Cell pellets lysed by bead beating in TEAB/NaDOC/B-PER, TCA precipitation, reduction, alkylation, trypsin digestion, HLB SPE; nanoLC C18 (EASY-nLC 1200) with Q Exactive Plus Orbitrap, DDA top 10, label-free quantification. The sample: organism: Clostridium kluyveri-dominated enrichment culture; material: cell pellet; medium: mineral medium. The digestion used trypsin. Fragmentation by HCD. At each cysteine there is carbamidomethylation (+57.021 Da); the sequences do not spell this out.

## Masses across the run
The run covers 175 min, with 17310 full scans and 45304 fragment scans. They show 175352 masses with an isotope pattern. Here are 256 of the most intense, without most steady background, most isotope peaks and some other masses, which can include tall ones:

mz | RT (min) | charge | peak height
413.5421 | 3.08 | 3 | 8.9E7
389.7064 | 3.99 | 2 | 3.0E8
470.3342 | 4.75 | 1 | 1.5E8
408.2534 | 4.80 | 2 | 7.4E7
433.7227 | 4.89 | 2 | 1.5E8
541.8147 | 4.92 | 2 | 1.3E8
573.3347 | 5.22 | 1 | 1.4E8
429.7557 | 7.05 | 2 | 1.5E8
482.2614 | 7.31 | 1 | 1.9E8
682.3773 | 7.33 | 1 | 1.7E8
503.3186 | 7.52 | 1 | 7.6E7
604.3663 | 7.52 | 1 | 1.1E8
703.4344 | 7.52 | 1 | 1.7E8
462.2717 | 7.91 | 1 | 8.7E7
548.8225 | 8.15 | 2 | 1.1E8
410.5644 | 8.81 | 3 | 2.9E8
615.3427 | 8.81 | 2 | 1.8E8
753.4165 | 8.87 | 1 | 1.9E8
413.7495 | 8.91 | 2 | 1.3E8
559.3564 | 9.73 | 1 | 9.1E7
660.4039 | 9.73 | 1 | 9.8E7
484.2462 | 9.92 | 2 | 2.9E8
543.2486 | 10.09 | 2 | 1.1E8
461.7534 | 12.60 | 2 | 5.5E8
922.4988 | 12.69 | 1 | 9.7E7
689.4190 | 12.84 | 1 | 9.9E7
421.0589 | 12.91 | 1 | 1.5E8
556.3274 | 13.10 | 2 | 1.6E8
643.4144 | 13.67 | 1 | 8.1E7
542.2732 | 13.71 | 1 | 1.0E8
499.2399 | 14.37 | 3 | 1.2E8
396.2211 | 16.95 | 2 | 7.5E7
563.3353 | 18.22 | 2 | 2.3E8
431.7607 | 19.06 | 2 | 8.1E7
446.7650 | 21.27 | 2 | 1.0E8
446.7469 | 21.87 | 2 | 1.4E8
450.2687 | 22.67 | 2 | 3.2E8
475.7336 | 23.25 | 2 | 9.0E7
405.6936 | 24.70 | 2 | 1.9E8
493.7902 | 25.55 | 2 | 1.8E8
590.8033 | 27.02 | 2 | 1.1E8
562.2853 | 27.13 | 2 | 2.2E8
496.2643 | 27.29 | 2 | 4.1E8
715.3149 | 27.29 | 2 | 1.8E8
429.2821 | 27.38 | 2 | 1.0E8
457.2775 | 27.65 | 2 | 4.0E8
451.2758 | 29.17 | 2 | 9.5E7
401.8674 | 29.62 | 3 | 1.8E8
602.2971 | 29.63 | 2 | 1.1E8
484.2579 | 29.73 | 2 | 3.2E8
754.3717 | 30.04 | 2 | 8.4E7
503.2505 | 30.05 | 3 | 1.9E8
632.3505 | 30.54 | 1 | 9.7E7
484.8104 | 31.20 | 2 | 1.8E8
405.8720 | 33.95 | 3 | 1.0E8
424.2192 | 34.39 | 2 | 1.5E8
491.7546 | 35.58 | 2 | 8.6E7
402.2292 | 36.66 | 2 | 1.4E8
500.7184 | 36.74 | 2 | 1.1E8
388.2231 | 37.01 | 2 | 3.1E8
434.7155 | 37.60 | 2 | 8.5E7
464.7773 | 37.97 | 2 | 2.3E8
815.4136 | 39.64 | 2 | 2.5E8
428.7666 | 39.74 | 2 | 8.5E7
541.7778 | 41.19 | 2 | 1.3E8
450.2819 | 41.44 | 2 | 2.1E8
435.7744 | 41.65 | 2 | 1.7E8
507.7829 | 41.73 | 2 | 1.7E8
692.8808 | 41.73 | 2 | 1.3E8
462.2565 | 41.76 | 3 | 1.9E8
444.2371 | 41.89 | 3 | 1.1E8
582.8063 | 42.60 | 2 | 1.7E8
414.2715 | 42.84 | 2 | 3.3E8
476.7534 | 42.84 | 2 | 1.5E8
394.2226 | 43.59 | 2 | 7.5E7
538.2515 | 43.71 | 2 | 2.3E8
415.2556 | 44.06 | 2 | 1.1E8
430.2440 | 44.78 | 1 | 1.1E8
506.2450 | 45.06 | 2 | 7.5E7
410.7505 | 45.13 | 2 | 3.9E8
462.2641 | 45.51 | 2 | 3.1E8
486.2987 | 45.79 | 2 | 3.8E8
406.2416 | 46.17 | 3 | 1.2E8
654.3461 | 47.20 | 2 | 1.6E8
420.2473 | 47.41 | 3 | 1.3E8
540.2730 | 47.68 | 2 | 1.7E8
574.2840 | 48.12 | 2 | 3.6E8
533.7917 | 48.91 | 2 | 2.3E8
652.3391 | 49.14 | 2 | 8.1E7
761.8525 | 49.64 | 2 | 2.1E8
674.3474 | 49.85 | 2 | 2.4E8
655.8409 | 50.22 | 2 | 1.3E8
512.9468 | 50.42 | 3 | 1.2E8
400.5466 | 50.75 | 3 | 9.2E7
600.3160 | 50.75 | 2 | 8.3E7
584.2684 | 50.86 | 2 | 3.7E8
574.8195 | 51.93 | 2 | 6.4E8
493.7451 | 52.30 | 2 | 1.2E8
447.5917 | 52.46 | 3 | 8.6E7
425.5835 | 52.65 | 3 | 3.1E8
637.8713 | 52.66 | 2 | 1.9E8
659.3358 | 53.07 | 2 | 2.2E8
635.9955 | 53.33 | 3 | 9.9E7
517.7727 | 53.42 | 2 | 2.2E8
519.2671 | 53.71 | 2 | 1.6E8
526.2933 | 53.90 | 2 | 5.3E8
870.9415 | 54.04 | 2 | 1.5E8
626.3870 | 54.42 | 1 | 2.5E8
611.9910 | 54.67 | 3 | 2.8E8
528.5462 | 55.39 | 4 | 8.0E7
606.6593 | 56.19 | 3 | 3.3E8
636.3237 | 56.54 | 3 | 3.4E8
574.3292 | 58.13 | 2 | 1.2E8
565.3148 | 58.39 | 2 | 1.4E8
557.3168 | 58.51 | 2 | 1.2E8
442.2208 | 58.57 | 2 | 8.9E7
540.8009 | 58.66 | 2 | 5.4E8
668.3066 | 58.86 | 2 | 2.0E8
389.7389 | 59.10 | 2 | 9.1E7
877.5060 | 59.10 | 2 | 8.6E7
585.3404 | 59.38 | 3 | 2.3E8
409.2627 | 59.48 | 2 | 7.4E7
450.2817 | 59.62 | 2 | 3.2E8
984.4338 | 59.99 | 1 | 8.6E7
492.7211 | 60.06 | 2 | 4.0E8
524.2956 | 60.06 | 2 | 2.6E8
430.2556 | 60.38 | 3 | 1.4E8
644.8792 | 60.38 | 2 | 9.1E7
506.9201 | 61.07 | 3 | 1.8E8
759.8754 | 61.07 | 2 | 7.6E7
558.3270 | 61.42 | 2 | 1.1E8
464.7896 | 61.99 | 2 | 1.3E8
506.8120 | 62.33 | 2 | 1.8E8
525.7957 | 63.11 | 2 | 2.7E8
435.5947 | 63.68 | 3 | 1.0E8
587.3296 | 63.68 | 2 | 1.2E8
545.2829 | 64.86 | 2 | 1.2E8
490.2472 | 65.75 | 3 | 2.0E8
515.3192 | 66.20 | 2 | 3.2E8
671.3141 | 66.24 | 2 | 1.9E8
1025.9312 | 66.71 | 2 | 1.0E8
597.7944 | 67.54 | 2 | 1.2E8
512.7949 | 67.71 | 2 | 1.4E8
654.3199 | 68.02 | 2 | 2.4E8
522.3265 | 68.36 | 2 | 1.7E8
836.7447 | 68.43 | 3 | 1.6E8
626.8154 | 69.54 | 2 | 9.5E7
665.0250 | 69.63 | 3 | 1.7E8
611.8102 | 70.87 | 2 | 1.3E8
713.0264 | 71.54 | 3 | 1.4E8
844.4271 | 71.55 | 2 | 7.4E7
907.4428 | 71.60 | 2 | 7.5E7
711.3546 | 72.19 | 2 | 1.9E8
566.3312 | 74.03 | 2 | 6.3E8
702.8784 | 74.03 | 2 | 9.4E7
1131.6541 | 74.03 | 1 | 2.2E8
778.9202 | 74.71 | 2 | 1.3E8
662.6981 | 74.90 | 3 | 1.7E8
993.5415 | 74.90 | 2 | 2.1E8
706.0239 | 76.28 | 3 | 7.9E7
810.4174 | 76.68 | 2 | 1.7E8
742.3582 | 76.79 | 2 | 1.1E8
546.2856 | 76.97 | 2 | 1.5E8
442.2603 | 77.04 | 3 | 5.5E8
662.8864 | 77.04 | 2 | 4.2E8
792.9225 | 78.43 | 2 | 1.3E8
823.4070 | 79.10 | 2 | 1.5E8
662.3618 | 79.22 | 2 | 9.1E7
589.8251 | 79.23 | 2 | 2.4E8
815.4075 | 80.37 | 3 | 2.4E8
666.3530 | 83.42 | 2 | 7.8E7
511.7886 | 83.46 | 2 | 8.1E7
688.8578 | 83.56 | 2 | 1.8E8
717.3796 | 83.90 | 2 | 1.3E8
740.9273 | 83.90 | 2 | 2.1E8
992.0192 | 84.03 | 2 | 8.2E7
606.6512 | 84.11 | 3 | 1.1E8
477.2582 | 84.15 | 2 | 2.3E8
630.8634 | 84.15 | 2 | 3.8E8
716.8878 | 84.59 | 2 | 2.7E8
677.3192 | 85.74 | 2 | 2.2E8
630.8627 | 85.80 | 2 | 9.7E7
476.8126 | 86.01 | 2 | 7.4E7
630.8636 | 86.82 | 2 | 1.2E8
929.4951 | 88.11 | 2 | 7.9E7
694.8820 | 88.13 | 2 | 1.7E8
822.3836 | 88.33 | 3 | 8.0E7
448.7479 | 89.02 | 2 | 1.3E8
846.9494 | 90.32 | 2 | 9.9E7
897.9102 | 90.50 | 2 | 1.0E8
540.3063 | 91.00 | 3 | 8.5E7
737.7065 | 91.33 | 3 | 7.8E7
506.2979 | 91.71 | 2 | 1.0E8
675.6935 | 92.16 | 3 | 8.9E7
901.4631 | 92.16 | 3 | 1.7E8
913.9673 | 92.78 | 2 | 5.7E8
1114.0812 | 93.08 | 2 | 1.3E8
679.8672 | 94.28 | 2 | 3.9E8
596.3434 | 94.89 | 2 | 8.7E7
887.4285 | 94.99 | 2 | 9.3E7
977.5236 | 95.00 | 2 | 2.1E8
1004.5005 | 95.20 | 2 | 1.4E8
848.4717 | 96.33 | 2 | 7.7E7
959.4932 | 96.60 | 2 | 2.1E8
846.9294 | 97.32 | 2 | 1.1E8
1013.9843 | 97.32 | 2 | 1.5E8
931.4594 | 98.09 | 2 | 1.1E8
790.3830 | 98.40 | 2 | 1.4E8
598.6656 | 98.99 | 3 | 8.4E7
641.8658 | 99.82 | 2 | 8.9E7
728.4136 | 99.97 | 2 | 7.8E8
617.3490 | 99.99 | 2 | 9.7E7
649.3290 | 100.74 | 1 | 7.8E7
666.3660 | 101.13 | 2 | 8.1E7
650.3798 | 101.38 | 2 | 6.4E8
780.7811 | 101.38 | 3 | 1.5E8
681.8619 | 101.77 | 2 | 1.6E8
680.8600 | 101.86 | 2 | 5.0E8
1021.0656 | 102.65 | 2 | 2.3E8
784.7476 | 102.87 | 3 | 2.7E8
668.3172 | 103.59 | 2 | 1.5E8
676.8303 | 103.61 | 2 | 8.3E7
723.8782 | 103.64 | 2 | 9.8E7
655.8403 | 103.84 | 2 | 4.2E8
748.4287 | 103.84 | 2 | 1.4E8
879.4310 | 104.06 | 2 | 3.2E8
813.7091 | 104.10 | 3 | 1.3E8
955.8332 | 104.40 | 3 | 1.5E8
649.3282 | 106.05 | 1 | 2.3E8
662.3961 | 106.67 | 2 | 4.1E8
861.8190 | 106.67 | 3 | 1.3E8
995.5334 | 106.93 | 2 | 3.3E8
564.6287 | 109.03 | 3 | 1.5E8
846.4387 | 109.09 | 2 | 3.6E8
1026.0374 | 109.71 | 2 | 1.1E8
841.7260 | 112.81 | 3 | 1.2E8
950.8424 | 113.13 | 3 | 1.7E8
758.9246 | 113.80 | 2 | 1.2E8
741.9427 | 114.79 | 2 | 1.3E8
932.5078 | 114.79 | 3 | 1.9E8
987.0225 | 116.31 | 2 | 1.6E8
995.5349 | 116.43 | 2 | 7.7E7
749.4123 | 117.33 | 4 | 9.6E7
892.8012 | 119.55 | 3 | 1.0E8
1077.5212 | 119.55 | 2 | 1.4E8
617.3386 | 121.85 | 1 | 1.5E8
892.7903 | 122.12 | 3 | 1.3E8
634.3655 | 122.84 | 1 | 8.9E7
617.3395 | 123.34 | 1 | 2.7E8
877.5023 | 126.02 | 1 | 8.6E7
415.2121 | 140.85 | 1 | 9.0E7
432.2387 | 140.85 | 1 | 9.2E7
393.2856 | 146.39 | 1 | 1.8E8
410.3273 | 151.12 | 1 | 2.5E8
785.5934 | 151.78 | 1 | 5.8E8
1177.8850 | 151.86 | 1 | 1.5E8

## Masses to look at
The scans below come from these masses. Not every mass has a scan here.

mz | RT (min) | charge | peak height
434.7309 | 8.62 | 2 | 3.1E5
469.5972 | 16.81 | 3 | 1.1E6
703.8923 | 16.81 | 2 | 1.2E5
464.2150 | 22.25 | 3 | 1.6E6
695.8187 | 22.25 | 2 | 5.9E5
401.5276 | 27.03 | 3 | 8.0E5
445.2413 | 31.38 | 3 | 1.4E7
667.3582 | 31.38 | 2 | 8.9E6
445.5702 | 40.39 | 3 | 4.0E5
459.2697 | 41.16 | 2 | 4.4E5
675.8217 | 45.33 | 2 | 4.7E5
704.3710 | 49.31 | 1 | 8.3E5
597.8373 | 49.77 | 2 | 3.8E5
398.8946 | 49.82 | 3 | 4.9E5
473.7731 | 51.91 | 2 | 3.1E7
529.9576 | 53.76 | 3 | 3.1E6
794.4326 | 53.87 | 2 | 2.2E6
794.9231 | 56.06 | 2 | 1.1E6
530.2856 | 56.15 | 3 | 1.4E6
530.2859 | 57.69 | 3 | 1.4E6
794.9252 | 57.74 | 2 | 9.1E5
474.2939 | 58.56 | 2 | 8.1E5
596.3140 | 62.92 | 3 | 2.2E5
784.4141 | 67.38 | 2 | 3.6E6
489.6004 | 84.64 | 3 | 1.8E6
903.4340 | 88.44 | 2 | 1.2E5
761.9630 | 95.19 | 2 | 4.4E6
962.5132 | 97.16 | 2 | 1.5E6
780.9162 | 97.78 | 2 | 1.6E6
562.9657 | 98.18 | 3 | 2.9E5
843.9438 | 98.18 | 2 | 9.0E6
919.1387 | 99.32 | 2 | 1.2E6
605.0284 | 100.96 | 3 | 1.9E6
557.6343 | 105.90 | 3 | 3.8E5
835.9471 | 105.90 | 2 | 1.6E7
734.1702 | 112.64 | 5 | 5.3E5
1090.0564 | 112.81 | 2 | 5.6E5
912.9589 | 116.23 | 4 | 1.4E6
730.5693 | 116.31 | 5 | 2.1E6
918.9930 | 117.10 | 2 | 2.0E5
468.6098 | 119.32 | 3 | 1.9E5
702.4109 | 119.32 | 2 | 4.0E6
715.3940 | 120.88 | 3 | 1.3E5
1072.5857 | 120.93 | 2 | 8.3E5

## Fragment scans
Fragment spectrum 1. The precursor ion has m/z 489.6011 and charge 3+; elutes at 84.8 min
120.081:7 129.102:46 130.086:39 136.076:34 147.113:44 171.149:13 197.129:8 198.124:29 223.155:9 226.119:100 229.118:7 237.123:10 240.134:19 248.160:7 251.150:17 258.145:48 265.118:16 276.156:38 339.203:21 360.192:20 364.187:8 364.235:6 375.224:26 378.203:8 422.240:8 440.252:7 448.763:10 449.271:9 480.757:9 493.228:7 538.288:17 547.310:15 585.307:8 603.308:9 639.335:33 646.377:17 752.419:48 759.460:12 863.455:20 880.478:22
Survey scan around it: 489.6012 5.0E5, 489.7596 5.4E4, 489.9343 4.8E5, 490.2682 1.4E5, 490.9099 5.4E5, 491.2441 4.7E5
Leading candidate: NDDIIHIVGTIEK 98%
Peak assignments:
y1 147.113
y2 276.156
y5 547.310
y6 646.377
y7 759.460
y8 2+ 448.763
y1-H2O 129.102
y1-NH3 130.086
y2-H2O 258.145
y8-NH3 2+ 440.252
int(IIH) 364.235

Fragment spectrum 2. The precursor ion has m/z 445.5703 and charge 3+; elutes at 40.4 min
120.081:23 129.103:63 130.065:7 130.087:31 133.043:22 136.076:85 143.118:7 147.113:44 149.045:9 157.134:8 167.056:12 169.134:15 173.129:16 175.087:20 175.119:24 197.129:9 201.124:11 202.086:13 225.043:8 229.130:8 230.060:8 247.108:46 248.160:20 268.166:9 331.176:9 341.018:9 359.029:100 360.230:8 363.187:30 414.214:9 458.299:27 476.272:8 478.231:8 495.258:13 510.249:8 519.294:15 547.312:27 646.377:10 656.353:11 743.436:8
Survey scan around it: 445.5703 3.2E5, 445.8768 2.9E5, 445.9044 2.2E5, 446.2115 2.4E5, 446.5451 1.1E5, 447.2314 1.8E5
Leading candidate: N[Deamidated]KYNAPVAISEK 65%; alternatively NKYN[Deamidated]APVAISEK 30%
The site of the modification is ambiguous.
Peak assignments for the first candidate:
y1 147.113
y3 363.187
y4 476.272
y5 547.312
y6 646.377
y7 743.436
y1-H2O 129.103
y1-NH3 130.087
int(APV) 268.166
Y immonium 136.076

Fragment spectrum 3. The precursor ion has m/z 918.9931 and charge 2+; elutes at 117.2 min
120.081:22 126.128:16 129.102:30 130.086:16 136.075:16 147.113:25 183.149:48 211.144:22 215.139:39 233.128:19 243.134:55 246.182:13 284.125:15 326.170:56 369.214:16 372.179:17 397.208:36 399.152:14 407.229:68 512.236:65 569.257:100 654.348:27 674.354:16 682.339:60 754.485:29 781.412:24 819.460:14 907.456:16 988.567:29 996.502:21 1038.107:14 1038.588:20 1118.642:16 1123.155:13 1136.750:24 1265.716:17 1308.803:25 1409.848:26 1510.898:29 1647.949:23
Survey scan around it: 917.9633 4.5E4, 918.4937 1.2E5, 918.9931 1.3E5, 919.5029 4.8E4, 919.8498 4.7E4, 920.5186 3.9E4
Leading candidate: LEEAGAFSIVLEGIPYK selected as M+1 90%
Peak assignments:
y1 147.113
y3 407.229
y7 819.460
y10 1118.642
y11 1265.716
b2 243.134
b3 372.179
y1-H2O 129.102
y1-NH3 130.086
a2 215.139
int(EGIP) 397.208
F immonium 120.081
Y immonium 136.075

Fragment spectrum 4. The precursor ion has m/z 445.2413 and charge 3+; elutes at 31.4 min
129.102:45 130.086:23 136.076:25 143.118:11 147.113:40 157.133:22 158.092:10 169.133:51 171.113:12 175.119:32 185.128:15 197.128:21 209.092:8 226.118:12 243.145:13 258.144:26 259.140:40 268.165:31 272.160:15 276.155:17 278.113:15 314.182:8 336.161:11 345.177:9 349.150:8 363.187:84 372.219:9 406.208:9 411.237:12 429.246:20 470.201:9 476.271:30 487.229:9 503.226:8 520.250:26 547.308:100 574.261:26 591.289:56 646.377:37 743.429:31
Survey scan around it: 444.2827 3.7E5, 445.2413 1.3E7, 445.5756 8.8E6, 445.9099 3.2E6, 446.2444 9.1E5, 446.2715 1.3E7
Leading candidate: NKYNAPVAISEK 99%
Peak assignments:
y1 147.113
y2 276.155
y3 363.187
y4 476.271
y5 547.308
y6 646.377
y7 743.429
y7 2+ 372.219
b2 243.145
b3 406.208
b4 520.250
b5 591.289
y1-H2O 129.102
y1-NH3 130.086
y2-H2O 258.144
y3-H2O 345.177
b2-NH3 226.118
b4-NH3 503.226
b5-NH3 574.261
b6-NH3 2+ 336.161
int(VA-CO) 143.118
int(AI-CO) 157.133
int(PV-CO) 169.133
int(VA) 171.113
int(AI) 185.128
int(PV) 197.128
int(APV) 268.165
int(AIS) 272.160
int(YN) 278.113
int(YNA) 349.150
Y immonium 136.076

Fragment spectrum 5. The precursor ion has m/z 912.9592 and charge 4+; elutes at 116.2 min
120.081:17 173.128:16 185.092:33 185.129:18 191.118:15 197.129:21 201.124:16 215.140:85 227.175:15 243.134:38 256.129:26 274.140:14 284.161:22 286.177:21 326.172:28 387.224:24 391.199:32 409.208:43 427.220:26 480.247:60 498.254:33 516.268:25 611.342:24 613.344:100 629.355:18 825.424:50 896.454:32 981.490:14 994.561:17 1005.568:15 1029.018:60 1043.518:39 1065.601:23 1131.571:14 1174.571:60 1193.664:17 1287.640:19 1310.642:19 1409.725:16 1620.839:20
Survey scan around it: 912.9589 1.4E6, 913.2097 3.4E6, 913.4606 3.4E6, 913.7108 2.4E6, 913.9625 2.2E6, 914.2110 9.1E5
Leading candidate: ELTTAIISTVTEEGFPHAMPVHLMFAPDHSTIR 90%
Peak assignments:
y5 613.344
y7 825.424
y8 896.454
y9 1043.518
y10 1174.571
y14 1620.839
y18 2+ 1029.018
y23 2+ 1310.642
b2 243.134
b5 516.268
b6 629.355
b3-H2O 326.172
b4-H2O 427.220
b5-H2O 498.254
b6-H2O 611.342
a2 215.140
int(IS-CO) 173.128
int(AI) 185.129
int(PV) 197.129
int(IS) 201.124
int(II) 227.175
int(TTA-H2O) 256.129
int(TTA) 274.140
int(TAI) 286.177
int(LTTA) 387.224
F immonium 120.081

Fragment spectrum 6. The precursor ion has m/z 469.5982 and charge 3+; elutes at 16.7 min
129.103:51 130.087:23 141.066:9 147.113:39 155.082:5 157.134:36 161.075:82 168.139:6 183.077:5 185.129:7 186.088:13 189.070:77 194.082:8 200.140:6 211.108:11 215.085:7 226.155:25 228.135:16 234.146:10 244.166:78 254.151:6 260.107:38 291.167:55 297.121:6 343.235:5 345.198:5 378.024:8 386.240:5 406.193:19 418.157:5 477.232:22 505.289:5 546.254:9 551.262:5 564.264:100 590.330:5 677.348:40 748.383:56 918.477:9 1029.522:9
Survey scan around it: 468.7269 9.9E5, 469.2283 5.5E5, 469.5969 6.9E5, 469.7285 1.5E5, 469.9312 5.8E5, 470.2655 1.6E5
Leading candidate: VQANLDHTGKVPK 90%
Peak assignments:
y1 147.113
y2 244.166
y3 343.235
y11 2+ 590.330
b2 228.135
y1-H2O 129.103
y1-NH3 130.087
y2-H2O 226.155
b2-NH3 211.108
a2 200.140

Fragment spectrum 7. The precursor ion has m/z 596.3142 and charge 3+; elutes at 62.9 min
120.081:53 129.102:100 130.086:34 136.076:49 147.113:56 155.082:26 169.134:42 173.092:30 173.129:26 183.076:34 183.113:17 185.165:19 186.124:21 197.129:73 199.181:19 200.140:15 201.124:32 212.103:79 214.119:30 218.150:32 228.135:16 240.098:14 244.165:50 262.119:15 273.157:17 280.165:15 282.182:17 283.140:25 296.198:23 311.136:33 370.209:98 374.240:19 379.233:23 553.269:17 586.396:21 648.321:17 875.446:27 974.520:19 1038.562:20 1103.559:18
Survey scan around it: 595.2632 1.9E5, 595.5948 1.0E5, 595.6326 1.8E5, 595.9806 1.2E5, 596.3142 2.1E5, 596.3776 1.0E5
Leading candidate: QEVNVIEVNIDEEKK selected as M+1 90%
Peak assignments:
y1 147.113
y5 648.321
y7 875.446
y8 974.520
y9 1103.559
y1-H2O 129.102
y1-NH3 130.086
b2-H2O 240.098
b5-NH3 553.269

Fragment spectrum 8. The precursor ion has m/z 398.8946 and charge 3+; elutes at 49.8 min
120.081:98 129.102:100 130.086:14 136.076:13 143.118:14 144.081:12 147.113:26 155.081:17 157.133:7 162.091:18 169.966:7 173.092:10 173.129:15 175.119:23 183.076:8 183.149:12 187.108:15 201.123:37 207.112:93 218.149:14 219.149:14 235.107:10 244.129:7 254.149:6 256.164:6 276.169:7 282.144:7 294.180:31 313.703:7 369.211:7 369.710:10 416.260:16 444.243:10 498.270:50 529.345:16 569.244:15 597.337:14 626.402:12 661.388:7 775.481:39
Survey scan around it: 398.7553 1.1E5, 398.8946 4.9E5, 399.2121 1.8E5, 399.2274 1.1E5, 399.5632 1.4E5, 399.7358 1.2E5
Leading candidate: SFVSIKDTVKA 90%
Peak assignments:
y2 218.149
y6 661.388
b2 235.107
y2-NH3 201.123
a2 207.112
int(SIKD) 444.243
F immonium 120.081

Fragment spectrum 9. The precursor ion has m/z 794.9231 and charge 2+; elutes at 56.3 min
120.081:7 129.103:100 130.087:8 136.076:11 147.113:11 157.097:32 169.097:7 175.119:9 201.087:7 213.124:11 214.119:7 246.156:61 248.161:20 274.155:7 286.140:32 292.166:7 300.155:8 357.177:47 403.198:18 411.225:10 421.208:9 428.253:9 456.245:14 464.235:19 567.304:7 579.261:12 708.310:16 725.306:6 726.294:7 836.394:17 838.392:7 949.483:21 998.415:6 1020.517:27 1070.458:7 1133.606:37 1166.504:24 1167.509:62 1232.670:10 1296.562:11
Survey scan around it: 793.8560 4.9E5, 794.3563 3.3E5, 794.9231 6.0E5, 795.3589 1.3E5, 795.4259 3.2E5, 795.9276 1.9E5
Leading candidate: GVEAVLAIKEN[Deamidated]SETK 99%
Peak assignments:
y1 147.113
y2 248.161
y4 464.235
y5 579.261
y6 708.310
y7 836.394
y8 949.483
y9 1020.517
y10 1133.606
y10 2+ 567.304
y11 1232.670
b2 157.097
b3 286.140
b4 357.177
b5 456.245
y1-NH3 130.087
a2 129.103
a5 428.253
int(EA) 201.087
int(VEA) 300.155

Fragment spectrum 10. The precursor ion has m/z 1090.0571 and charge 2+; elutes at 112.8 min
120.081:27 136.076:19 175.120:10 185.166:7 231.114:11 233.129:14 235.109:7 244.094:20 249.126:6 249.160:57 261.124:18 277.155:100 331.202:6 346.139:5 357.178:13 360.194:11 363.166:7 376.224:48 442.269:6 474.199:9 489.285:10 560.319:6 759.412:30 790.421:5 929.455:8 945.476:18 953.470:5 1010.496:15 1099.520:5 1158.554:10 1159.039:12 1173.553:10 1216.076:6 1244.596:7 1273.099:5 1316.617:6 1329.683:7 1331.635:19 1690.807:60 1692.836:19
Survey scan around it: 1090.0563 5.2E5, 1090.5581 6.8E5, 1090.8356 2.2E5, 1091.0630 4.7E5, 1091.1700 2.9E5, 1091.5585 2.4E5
Leading candidate: YIVIPYVSAYGYTESLANR 99%
Peak assignments:
y1 175.120
y3 360.194
y5 560.319
y7 790.421
y8 953.470
y9 1010.496
y10 1173.553
y11 1244.596
y12 1331.635
y15 1690.807
b2 277.155
b3 376.224
a2 249.160
int(PY-CO) 233.129
int(AY) 235.109
int(PY) 261.124
Y immonium 136.076

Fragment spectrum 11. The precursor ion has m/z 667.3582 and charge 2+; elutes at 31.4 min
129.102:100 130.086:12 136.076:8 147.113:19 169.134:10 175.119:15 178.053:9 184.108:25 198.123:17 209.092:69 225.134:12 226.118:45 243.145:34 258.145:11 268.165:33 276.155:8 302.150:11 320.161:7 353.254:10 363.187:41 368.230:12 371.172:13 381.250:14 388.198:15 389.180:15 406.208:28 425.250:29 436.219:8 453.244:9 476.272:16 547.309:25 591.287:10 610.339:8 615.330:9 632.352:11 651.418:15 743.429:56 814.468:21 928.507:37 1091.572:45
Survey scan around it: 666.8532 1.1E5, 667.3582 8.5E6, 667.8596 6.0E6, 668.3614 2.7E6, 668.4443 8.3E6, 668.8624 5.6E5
The same neutral mass as scan 4, at another charge and at about the same time. Recurring here: scan 4's b3, b5, y1, y2, y3, y4, y5 and y7.
Leading candidate: NKYNAPVAISEK 99%
Peak assignments:
y1 147.113
y2 276.155
y3 363.187
y4 476.272
y5 547.309
y7 743.429
y8 814.468
y9 928.507
y10 1091.572
y11 2+ 610.339
b2 243.145
b3 406.208
b5 591.287
y1-H2O 129.102
y1-NH3 130.086
y2-H2O 258.145
b2-H2O 225.134
b2-NH3 226.118
b3-H2O 388.198
b3-NH3 389.180
int(APV) 268.165
int(PVAI) 381.250
Y immonium 136.076

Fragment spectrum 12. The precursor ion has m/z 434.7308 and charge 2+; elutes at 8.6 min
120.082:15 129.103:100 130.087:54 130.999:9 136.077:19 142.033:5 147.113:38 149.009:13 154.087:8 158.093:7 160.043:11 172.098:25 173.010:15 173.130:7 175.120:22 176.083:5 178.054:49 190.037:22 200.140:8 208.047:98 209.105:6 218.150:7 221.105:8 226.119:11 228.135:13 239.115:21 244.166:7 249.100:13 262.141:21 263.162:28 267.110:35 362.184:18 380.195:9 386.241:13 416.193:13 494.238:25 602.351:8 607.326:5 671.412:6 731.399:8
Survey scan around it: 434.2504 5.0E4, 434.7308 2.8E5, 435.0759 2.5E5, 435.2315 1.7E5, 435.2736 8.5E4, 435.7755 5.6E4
Leading candidate: HEINLDK 99%
Peak assignments:
y1 147.113
y2 262.141
y5 602.351
y6 731.399
b2 267.110
b3 380.195
b4 494.238
b5 607.326
y1-H2O 129.103
y1-NH3 130.087
b2-H2O 249.100
b3-H2O 362.184
a2 239.115

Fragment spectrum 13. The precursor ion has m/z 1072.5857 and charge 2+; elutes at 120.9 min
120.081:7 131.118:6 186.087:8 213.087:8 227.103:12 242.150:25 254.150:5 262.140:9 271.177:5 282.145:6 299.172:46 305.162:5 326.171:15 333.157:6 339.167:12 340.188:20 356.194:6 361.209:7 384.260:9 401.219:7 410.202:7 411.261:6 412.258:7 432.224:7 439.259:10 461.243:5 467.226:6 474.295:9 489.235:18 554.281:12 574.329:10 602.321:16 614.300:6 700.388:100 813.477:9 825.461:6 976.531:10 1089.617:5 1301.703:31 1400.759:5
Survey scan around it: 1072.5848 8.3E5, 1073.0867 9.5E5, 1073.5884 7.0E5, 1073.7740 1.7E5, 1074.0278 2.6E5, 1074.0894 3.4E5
Leading candidate: IQGIGAGFVPDIYIPELVDK 99%
Peak assignments:
y2 262.140
y3 361.209
y4 474.295
y6 700.388
y7 813.477
y8 976.531
y9 1089.617
y11 1301.703
y12 1400.759
b2 242.150
b3 299.172
b4 412.258
b3-NH3 282.145
b9-H2O 825.461
a3 271.177
a4 384.260
int(QG) 186.087
int(PD) 213.087
int(PE) 227.103
int(PDI) 326.171
int(GAGF) 333.157
int(IPE) 340.188
int(QGIG) 356.194
int(GFVP) 401.219
int(PDIY) 489.235
int(PELVD) 554.281
int(PDIYI) 602.321
F immonium 120.081

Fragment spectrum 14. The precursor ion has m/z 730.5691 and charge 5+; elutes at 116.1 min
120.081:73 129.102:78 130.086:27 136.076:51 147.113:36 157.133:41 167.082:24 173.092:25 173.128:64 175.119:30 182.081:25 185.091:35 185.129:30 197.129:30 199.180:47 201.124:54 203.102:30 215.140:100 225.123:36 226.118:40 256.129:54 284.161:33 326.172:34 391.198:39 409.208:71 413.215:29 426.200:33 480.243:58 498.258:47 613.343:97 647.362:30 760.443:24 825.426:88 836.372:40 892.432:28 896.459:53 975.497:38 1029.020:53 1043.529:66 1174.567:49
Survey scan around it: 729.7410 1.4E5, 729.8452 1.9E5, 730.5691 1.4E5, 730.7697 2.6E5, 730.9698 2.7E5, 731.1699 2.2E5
The same neutral mass as scan 5, in a different charge state and at about the same time. Recurring here: that scan's y5, y7, y8, y9, y10 and y18 2+.
Leading candidate: ELTTAIISTVTEEGFPHAMPVHLMFAPDHSTIR 60%
Peak assignments:
y1 175.119
y5 613.343
y7 825.426
y7 2+ 413.215
y8 896.459
y9 1043.529
y10 1174.567
y18 2+ 1029.020
b2-H2O 225.123
b3-H2O 326.172
b5-H2O 498.258
a2 215.140
int(AI-CO) 157.133
int(TA) 173.092
int(IS-CO) 173.128
int(TT-H2O) 185.091
int(AI) 185.129
int(PV) 197.129
int(IS) 201.124
int(TT) 203.102
F immonium 120.081

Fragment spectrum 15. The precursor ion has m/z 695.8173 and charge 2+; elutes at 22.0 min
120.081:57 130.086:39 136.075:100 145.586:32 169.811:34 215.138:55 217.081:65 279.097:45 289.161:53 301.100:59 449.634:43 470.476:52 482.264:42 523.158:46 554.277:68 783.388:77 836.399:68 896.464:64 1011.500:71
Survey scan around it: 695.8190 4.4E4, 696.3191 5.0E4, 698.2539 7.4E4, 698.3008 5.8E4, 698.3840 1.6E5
Leading candidate: TDYDLTQHQNR 90%
Peak assignments:
y2 289.161
y4 554.277
y6 783.388
y7 896.464
y8 1011.500
b2 217.081
int(LT) 215.138
int(DY) 279.097
Y immonium 136.075

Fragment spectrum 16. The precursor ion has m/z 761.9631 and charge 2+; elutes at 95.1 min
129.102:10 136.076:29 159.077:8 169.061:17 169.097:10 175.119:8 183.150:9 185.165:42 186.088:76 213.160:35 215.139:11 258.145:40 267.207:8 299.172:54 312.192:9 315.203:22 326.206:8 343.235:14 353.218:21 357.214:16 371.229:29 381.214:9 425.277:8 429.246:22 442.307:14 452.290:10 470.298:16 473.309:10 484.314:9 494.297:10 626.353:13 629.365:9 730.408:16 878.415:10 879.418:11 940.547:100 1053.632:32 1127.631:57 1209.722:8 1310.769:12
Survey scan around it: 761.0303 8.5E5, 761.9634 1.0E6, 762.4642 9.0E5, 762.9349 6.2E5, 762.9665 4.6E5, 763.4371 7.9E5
Leading candidate: VLTGVLPITSINPAK 99%
Peak assignments:
y3 315.203
y4 429.246
y6 629.365
y7 730.408
y9 940.547
y10 1053.632
y12 1209.722
y13 1310.769
b2 213.160
b4 371.229
b5 470.298
y1-H2O 129.102
b4-H2O 353.218
b5-H2O 452.290
a2 185.165
a4 343.235
int(TG) 159.077
int(PA) 169.097
int(LT) 215.139
int(TGV) 258.145
int(PIT) 312.192
int(LPIT) 425.277
int(PITSIN) 626.353

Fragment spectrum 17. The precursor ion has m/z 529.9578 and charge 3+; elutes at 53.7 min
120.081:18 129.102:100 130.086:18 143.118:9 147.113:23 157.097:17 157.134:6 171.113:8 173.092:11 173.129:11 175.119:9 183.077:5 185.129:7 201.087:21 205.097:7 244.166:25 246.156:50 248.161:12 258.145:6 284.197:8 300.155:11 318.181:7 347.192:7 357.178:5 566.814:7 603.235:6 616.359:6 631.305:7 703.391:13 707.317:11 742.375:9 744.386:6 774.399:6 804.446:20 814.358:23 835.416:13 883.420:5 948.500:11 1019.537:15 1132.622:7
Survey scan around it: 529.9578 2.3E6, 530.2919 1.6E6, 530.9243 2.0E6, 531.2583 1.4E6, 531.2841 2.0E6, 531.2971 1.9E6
Compared with scan 9, the neutral mass is about 0.98 Da lighter. Shared peaks include that scan's b2, b4, y1 and y2. Shifted by that mass: that scan's y6 to 707.317, y7 to 835.416, y8 to 948.500, y9 to 1019.537, y10 to 1132.622.
Leading candidate: GVEAVLAIKENSETK 99%
Peak assignments:
y1 147.113
y2 248.161
y6 707.317
y7 835.416
y8 948.500
y9 1019.537
y10 1132.622
y10 2+ 566.814
b2 157.097
b4 357.178
y1-NH3 130.086
a2 129.102
a3 258.145
int(AV-CO) 143.118
int(LA-CO) 157.134
int(AV) 171.113
int(EA-CO) 173.092
int(EA-H2O) 183.077
int(LA) 185.129
int(EA) 201.087
int(AVL) 284.197
int(VEA) 300.155

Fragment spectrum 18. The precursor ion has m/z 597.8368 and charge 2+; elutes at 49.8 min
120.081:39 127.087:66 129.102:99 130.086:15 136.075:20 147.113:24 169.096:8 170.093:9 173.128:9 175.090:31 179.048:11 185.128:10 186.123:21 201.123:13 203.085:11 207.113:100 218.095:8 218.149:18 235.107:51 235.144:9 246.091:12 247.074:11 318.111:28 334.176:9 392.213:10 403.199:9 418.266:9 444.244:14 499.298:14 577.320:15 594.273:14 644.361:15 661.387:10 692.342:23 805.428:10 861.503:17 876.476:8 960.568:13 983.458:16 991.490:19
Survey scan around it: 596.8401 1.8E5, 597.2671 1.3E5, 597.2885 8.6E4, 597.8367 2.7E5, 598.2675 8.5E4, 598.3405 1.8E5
Same neutral mass as scan 8, at another charge and at about the same time. Recurring here: that scan's b2, y2 and y6.
Leading candidate: SFVSIKDTVKA 90%
Peak assignments:
y2 218.149
y4 418.266
y6 661.387
y8 861.503
y9 960.568
b2 235.107
b3 334.176
y2-NH3 201.123
y6-NH3 644.361
b4-H2O 403.199
a2 207.113
int(SIKD) 444.244
F immonium 120.081

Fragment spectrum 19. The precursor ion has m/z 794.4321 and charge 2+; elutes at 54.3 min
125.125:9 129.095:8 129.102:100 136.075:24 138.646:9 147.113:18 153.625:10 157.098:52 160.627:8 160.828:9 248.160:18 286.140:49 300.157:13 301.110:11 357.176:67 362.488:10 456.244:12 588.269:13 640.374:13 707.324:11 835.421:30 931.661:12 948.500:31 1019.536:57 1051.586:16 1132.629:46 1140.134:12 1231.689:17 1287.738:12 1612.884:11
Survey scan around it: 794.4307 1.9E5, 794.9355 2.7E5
The same neutral mass as scan 17, at another charge. Recurring here: scan 17's b4, y1, y2, y6, y7, y8, y9 and y10.
Leading candidate: GVEAVLAIKENSETK 99%
Peak assignments:
y1 147.113
y2 248.160
y6 707.324
y7 835.421
y8 948.500
y9 1019.536
y10 1132.629
y11 1231.689
b2 157.098
b3 286.140
b4 357.176
b5 456.244
b7 640.374
a2 129.102
int(VEA) 300.157

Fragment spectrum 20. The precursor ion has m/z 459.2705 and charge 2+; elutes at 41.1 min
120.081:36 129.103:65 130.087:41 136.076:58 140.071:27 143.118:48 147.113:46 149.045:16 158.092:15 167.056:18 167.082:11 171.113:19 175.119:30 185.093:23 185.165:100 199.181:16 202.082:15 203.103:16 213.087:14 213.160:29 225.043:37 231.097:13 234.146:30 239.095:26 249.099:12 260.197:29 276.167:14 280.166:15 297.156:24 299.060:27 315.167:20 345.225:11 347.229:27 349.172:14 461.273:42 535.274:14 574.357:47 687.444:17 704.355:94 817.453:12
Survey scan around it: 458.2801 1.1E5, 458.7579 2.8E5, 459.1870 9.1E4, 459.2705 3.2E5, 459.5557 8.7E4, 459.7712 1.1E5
Leading candidate: GIVISVN[Deamidated]SK 99%
Peak assignments:
y1 147.113
y2 234.146
y3 349.172
y5 535.274
b2 171.113
y1-H2O 129.103
y1-NH3 130.087
a2 143.118

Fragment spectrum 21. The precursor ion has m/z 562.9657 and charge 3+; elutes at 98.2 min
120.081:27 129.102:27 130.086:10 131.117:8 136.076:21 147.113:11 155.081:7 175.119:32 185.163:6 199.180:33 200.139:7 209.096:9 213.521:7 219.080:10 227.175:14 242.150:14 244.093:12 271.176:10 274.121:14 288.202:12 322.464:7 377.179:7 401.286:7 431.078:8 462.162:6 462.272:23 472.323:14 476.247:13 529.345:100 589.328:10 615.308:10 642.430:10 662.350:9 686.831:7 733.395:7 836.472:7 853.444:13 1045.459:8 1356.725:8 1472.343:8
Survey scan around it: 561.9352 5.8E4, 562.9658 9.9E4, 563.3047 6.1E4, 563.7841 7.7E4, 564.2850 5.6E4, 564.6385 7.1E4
Leading candidate: LLDQAM[Oxidation]AGDNIGALLR 90%
Peak assignments:
y1 175.119
y2 288.202
y3 401.286
y4 472.323
y5 529.345
y6 642.430
b2 227.175
b10 1045.459
y2-NH3 271.176
a2 199.180
int(AM[Oxidation]) 219.080
int(IGA) 242.150
int(DQ) 244.093
int(DQAM[Oxidation]) 462.162

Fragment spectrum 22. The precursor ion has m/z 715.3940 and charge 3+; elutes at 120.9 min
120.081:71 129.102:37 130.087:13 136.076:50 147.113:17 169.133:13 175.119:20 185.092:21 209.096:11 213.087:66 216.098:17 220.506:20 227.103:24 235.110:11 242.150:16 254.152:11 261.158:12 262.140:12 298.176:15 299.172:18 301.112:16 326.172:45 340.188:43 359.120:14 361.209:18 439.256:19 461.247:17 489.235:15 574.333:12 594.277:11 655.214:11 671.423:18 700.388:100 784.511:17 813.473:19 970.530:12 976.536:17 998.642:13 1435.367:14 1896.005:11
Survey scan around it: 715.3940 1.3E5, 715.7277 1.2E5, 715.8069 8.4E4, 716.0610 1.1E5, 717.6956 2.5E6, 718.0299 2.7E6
Same neutral mass as scan 13, at another charge and at about the same time. The peaks in common include scan 13's b2, b3, y2, y3, y6, y7 and y8.
Leading candidate: IQGIGAGFVPDIYIPELVDK 90%
Peak assignments:
y1 147.113
y2 262.140
y3 361.209
y6 700.388
y7 813.473
y8 976.536
b2 242.150
b3 299.172
y1-H2O 129.102
y1-NH3 130.087
int(PDI) 326.172
int(IPE) 340.188
int(PELV) 439.256
int(PDIY) 489.235
F immonium 120.081
Y immonium 136.076

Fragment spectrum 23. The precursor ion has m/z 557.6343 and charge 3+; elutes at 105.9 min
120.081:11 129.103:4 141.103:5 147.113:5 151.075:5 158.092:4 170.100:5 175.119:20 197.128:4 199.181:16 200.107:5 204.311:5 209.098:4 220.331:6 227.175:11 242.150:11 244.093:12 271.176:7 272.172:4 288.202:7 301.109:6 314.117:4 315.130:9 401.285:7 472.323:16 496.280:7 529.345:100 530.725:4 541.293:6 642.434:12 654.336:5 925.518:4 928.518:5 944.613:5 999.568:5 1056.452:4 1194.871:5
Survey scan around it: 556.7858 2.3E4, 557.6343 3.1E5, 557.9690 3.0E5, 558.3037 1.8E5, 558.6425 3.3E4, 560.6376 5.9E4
Compared with scan 21, the neutral mass is about 15.99 Da lighter. Shared peaks include scan 21's b2, y1, y2, y3, y4, y5 and y6.
Leading candidate: LLDQAMAGDNIGALLR 99%
Peak assignments:
y1 175.119
y2 288.202
y3 401.285
y4 472.323
y5 529.345
y6 642.434
y9 928.518
y10 999.568
b2 227.175
b5 541.293
y1-NH3 158.092
y2-NH3 271.176
b6-H2O 654.336
a2 199.181
int(IGA) 242.150
int(DQ) 244.093
int(DQA) 315.130

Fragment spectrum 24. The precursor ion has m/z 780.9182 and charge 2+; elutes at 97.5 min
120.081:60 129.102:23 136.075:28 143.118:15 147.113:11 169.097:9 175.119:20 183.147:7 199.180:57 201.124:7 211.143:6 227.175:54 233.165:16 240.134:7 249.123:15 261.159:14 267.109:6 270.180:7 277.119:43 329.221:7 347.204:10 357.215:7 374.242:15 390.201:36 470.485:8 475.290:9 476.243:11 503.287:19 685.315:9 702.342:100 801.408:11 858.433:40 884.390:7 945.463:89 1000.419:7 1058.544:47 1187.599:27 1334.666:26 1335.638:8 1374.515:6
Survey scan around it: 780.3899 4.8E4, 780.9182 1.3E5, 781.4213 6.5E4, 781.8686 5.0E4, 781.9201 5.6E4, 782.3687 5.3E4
Leading candidate: ILFELSGVPEETAR 99%
Peak assignments:
y1 175.119
y3 347.204
y4 476.243
y6 702.342
y7 801.408
y8 858.433
y9 945.463
y10 1058.544
y11 1187.599
y12 1334.666
b2 227.175
b3 374.242
b4 503.287
y6-NH3 685.315
a2 199.180
a4 475.290
int(LS) 201.124
int(LF-CO) 233.165
int(FE-CO) 249.123
int(LF) 261.159
int(FE) 277.119
int(LSGV) 357.215
int(LFE) 390.201
F immonium 120.081

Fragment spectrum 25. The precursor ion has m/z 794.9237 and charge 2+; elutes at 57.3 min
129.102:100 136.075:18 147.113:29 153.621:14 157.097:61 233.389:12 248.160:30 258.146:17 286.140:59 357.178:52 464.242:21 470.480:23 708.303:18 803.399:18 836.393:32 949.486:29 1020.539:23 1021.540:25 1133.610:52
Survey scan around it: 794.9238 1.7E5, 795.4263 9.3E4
The same precursor as scan 9. Shared peaks include scan 9's b3, b4, y1, y2, y6, y7, y8 and y10.
Leading candidate: GVEAVLAIKEN[Deamidated]SETK 98%
Peak assignments:
y1 147.113
y2 248.160
y6 708.303
y7 836.393
y8 949.486
y10 1133.610
b2 157.097
b3 286.140
b4 357.178
a2 129.102
a3 258.146

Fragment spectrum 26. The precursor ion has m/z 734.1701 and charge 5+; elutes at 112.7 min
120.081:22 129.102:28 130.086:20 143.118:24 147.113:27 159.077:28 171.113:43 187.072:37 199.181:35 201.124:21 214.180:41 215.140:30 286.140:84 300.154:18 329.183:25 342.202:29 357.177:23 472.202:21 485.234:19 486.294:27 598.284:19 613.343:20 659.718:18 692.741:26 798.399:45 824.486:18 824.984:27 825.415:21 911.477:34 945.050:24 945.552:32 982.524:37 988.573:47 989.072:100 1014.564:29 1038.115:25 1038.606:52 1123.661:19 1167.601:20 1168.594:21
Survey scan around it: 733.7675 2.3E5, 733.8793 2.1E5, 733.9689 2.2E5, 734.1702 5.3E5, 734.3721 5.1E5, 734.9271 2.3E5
Leading candidate: no peptide assigned

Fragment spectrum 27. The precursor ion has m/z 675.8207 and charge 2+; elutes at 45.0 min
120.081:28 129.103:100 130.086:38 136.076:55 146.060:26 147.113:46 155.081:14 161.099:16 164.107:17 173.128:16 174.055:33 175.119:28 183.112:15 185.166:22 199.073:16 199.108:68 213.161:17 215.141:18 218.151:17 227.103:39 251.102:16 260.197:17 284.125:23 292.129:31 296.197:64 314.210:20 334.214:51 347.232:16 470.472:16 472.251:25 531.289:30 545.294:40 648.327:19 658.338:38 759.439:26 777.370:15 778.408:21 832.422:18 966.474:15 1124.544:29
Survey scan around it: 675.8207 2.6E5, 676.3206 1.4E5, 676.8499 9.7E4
Leading candidate: PEGTGMGGPGYSIK 99%
Peak assignments:
y1 147.113
y2 260.197
y3 347.232
y8 778.408
y10 966.474
y12 1124.544
b2 227.103
b3 284.125
y1-H2O 129.103
y1-NH3 130.086
a2 199.108
Y immonium 136.076

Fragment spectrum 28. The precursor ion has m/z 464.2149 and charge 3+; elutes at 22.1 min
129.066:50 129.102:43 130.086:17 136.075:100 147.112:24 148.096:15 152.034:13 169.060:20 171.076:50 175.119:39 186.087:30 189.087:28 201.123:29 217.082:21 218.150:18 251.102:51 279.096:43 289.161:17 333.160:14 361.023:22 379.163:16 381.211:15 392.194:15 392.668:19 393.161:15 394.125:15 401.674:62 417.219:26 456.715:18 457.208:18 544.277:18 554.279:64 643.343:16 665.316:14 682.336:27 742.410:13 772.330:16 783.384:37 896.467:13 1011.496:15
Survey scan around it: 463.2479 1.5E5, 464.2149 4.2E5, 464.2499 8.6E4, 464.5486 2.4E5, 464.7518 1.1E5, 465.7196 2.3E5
Same neutral mass as scan 15, at another charge and at about the same time. The peaks in common include that scan's b2, y2, y4, y6, y7 and y8.
Leading candidate: TDYDLTQHQNR 99%
Peak assignments:
y1 175.119
y2 289.161
y3 417.219
y4 554.279
y5 682.336
y6 783.384
y6 2+ 392.194
y7 896.467
y8 1011.496
b2 217.082
y5-NH3 665.316
y5-NH3 2+ 333.160
a2 189.087
int(DYD) 394.125
Y immonium 136.075

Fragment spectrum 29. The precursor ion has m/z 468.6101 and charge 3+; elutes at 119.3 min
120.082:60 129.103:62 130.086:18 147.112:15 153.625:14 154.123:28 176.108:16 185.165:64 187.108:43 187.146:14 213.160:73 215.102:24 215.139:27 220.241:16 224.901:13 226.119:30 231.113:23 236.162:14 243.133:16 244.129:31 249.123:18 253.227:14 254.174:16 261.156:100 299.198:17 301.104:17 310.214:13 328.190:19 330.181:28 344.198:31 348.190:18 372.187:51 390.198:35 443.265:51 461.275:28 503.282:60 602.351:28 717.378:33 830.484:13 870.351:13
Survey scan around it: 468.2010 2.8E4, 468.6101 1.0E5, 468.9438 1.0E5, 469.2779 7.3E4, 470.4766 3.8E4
Leading candidate: IVFTLLDVLENK 99%
Peak assignments:
y1 147.112
y2 261.156
y3 390.198
y4 503.282
y5 602.351
y6 717.378
b2 213.160
b4 461.275
y1-H2O 129.103
y1-NH3 130.086
y2-NH3 244.129
y3-H2O 372.187
b4-H2O 443.265
a2 185.165
int(DV-CO) 187.108
int(TL-CO) 187.146
int(DV) 215.102
int(TL) 215.139
int(FT-H2O) 231.113
int(LE) 243.133
int(FT) 249.123
int(VFT-H2O) 330.181
int(VFT) 348.190
F immonium 120.082

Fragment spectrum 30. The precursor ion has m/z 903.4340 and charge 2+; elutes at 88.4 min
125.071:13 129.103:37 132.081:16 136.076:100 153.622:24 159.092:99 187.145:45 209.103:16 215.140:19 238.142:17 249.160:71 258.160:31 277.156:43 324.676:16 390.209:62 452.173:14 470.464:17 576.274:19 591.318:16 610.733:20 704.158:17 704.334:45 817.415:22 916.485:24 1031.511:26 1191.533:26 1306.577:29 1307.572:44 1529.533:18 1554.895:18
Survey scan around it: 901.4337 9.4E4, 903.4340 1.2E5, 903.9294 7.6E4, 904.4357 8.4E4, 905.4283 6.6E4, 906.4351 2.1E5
Leading candidate: TIWVDCDVIQADGGTR 90%
Peak assignments:
y4 390.209
y6 576.274
y7 704.334
y8 817.415
y9 916.485
y10 1031.511
y11 1191.533
y12 1306.577
b2 215.140
a2 187.145
W immonium 159.092
y12 isotope 1307.572

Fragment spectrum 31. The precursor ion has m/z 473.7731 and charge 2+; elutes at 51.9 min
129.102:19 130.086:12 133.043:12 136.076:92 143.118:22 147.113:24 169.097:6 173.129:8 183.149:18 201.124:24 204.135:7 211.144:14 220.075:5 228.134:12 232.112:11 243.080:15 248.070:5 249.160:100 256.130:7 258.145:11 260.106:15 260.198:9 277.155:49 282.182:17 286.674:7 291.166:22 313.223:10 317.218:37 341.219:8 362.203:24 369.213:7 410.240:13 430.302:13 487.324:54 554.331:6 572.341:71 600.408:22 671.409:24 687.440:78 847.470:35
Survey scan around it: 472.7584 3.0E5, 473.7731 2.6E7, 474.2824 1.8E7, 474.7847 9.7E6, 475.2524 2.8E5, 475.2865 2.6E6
Leading candidate: VCSIGLGLK 99%
Peak assignments:
y1 147.113
y2 260.198
y3 317.218
y4 430.302
y5 487.324
y6 600.408
y7 687.440
y8 847.470
b2 260.106
y1-H2O 129.102
y1-NH3 130.086
a2 232.112
int(GLG) 228.134
int(SIG) 258.145
int(IGLG) 341.219
C(cam) immonium 133.043

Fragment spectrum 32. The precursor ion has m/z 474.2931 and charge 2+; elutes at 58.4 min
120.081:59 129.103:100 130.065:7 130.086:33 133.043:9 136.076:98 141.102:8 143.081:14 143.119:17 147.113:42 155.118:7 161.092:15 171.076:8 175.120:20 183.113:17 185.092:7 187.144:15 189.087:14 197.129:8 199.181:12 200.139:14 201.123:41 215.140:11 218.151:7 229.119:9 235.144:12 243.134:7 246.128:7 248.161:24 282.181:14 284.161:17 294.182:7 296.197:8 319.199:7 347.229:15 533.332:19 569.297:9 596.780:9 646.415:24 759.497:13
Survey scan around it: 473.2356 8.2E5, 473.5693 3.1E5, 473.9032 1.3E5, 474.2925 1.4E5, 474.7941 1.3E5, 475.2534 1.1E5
Leading candidate: STLLSVVTK 99%
Peak assignments:
y1 147.113
y2 248.161
y3 347.229
y5 533.332
y6 646.415
y7 759.497
b2 189.087
y1-H2O 129.103
y1-NH3 130.086
y4-NH3 2+ 215.140
b2-H2O 171.076
b3-H2O 284.161
a2 161.092

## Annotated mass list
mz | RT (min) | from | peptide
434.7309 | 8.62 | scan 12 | HEINLDK
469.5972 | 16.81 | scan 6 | VQANLDHTGKVPK
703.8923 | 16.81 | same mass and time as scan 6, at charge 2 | VQANLDHTGKVPK
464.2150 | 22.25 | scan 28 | TDYDLTQHQNR
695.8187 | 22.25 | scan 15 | TDYDLTQHQNR
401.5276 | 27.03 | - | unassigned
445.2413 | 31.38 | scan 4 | NKYNAPVAISEK
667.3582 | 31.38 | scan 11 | NKYNAPVAISEK
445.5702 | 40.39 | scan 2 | N[Deamidated]KYNAPVAISEK (site uncertain)
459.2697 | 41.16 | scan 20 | GIVISVN[Deamidated]SK
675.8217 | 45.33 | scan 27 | PEGTGMGGPGYSIK
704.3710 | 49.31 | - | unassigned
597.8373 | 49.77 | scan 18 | SFVSIKDTVKA
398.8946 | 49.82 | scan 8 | SFVSIKDTVKA
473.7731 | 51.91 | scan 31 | VCSIGLGLK
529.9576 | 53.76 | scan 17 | GVEAVLAIKENSETK
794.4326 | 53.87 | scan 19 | GVEAVLAIKENSETK
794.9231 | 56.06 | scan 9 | GVEAVLAIKEN[Deamidated]SETK
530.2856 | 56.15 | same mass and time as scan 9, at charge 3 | GVEAVLAIKEN[Deamidated]SETK
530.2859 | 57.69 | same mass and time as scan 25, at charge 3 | GVEAVLAIKEN[Deamidated]SETK
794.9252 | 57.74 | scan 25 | GVEAVLAIKEN[Deamidated]SETK
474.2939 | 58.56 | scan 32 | STLLSVVTK
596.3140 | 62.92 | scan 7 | QEVNVIEVNIDEEKK selected as M+1
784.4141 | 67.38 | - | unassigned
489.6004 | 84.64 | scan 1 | NDDIIHIVGTIEK
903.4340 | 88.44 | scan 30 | TIWVDCDVIQADGGTR
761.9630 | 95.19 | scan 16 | VLTGVLPITSINPAK
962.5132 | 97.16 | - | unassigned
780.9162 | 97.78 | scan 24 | ILFELSGVPEETAR
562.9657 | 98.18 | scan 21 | LLDQAM[Oxidation]AGDNIGALLR
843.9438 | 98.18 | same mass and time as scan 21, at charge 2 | LLDQAM[Oxidation]AGDNIGALLR
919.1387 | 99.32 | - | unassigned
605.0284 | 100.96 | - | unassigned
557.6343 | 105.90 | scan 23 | LLDQAMAGDNIGALLR
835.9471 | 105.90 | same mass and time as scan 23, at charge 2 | LLDQAMAGDNIGALLR
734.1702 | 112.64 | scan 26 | unassigned
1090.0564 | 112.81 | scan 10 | YIVIPYVSAYGYTESLANR
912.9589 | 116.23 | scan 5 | ELTTAIISTVTEEGFPHAMPVHLMFAPDHSTIR
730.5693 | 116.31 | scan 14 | ELTTAIISTVTEEGFPHAMPVHLMFAPDHSTIR (uncertain)
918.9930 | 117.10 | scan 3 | LEEAGAFSIVLEGIPYK selected as M+1
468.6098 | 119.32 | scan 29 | IVFTLLDVLENK
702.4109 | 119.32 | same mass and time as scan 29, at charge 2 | IVFTLLDVLENK
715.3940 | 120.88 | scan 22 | IQGIGAGFVPDIYIPELVDK
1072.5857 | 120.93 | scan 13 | IQGIGAGFVPDIYIPELVDK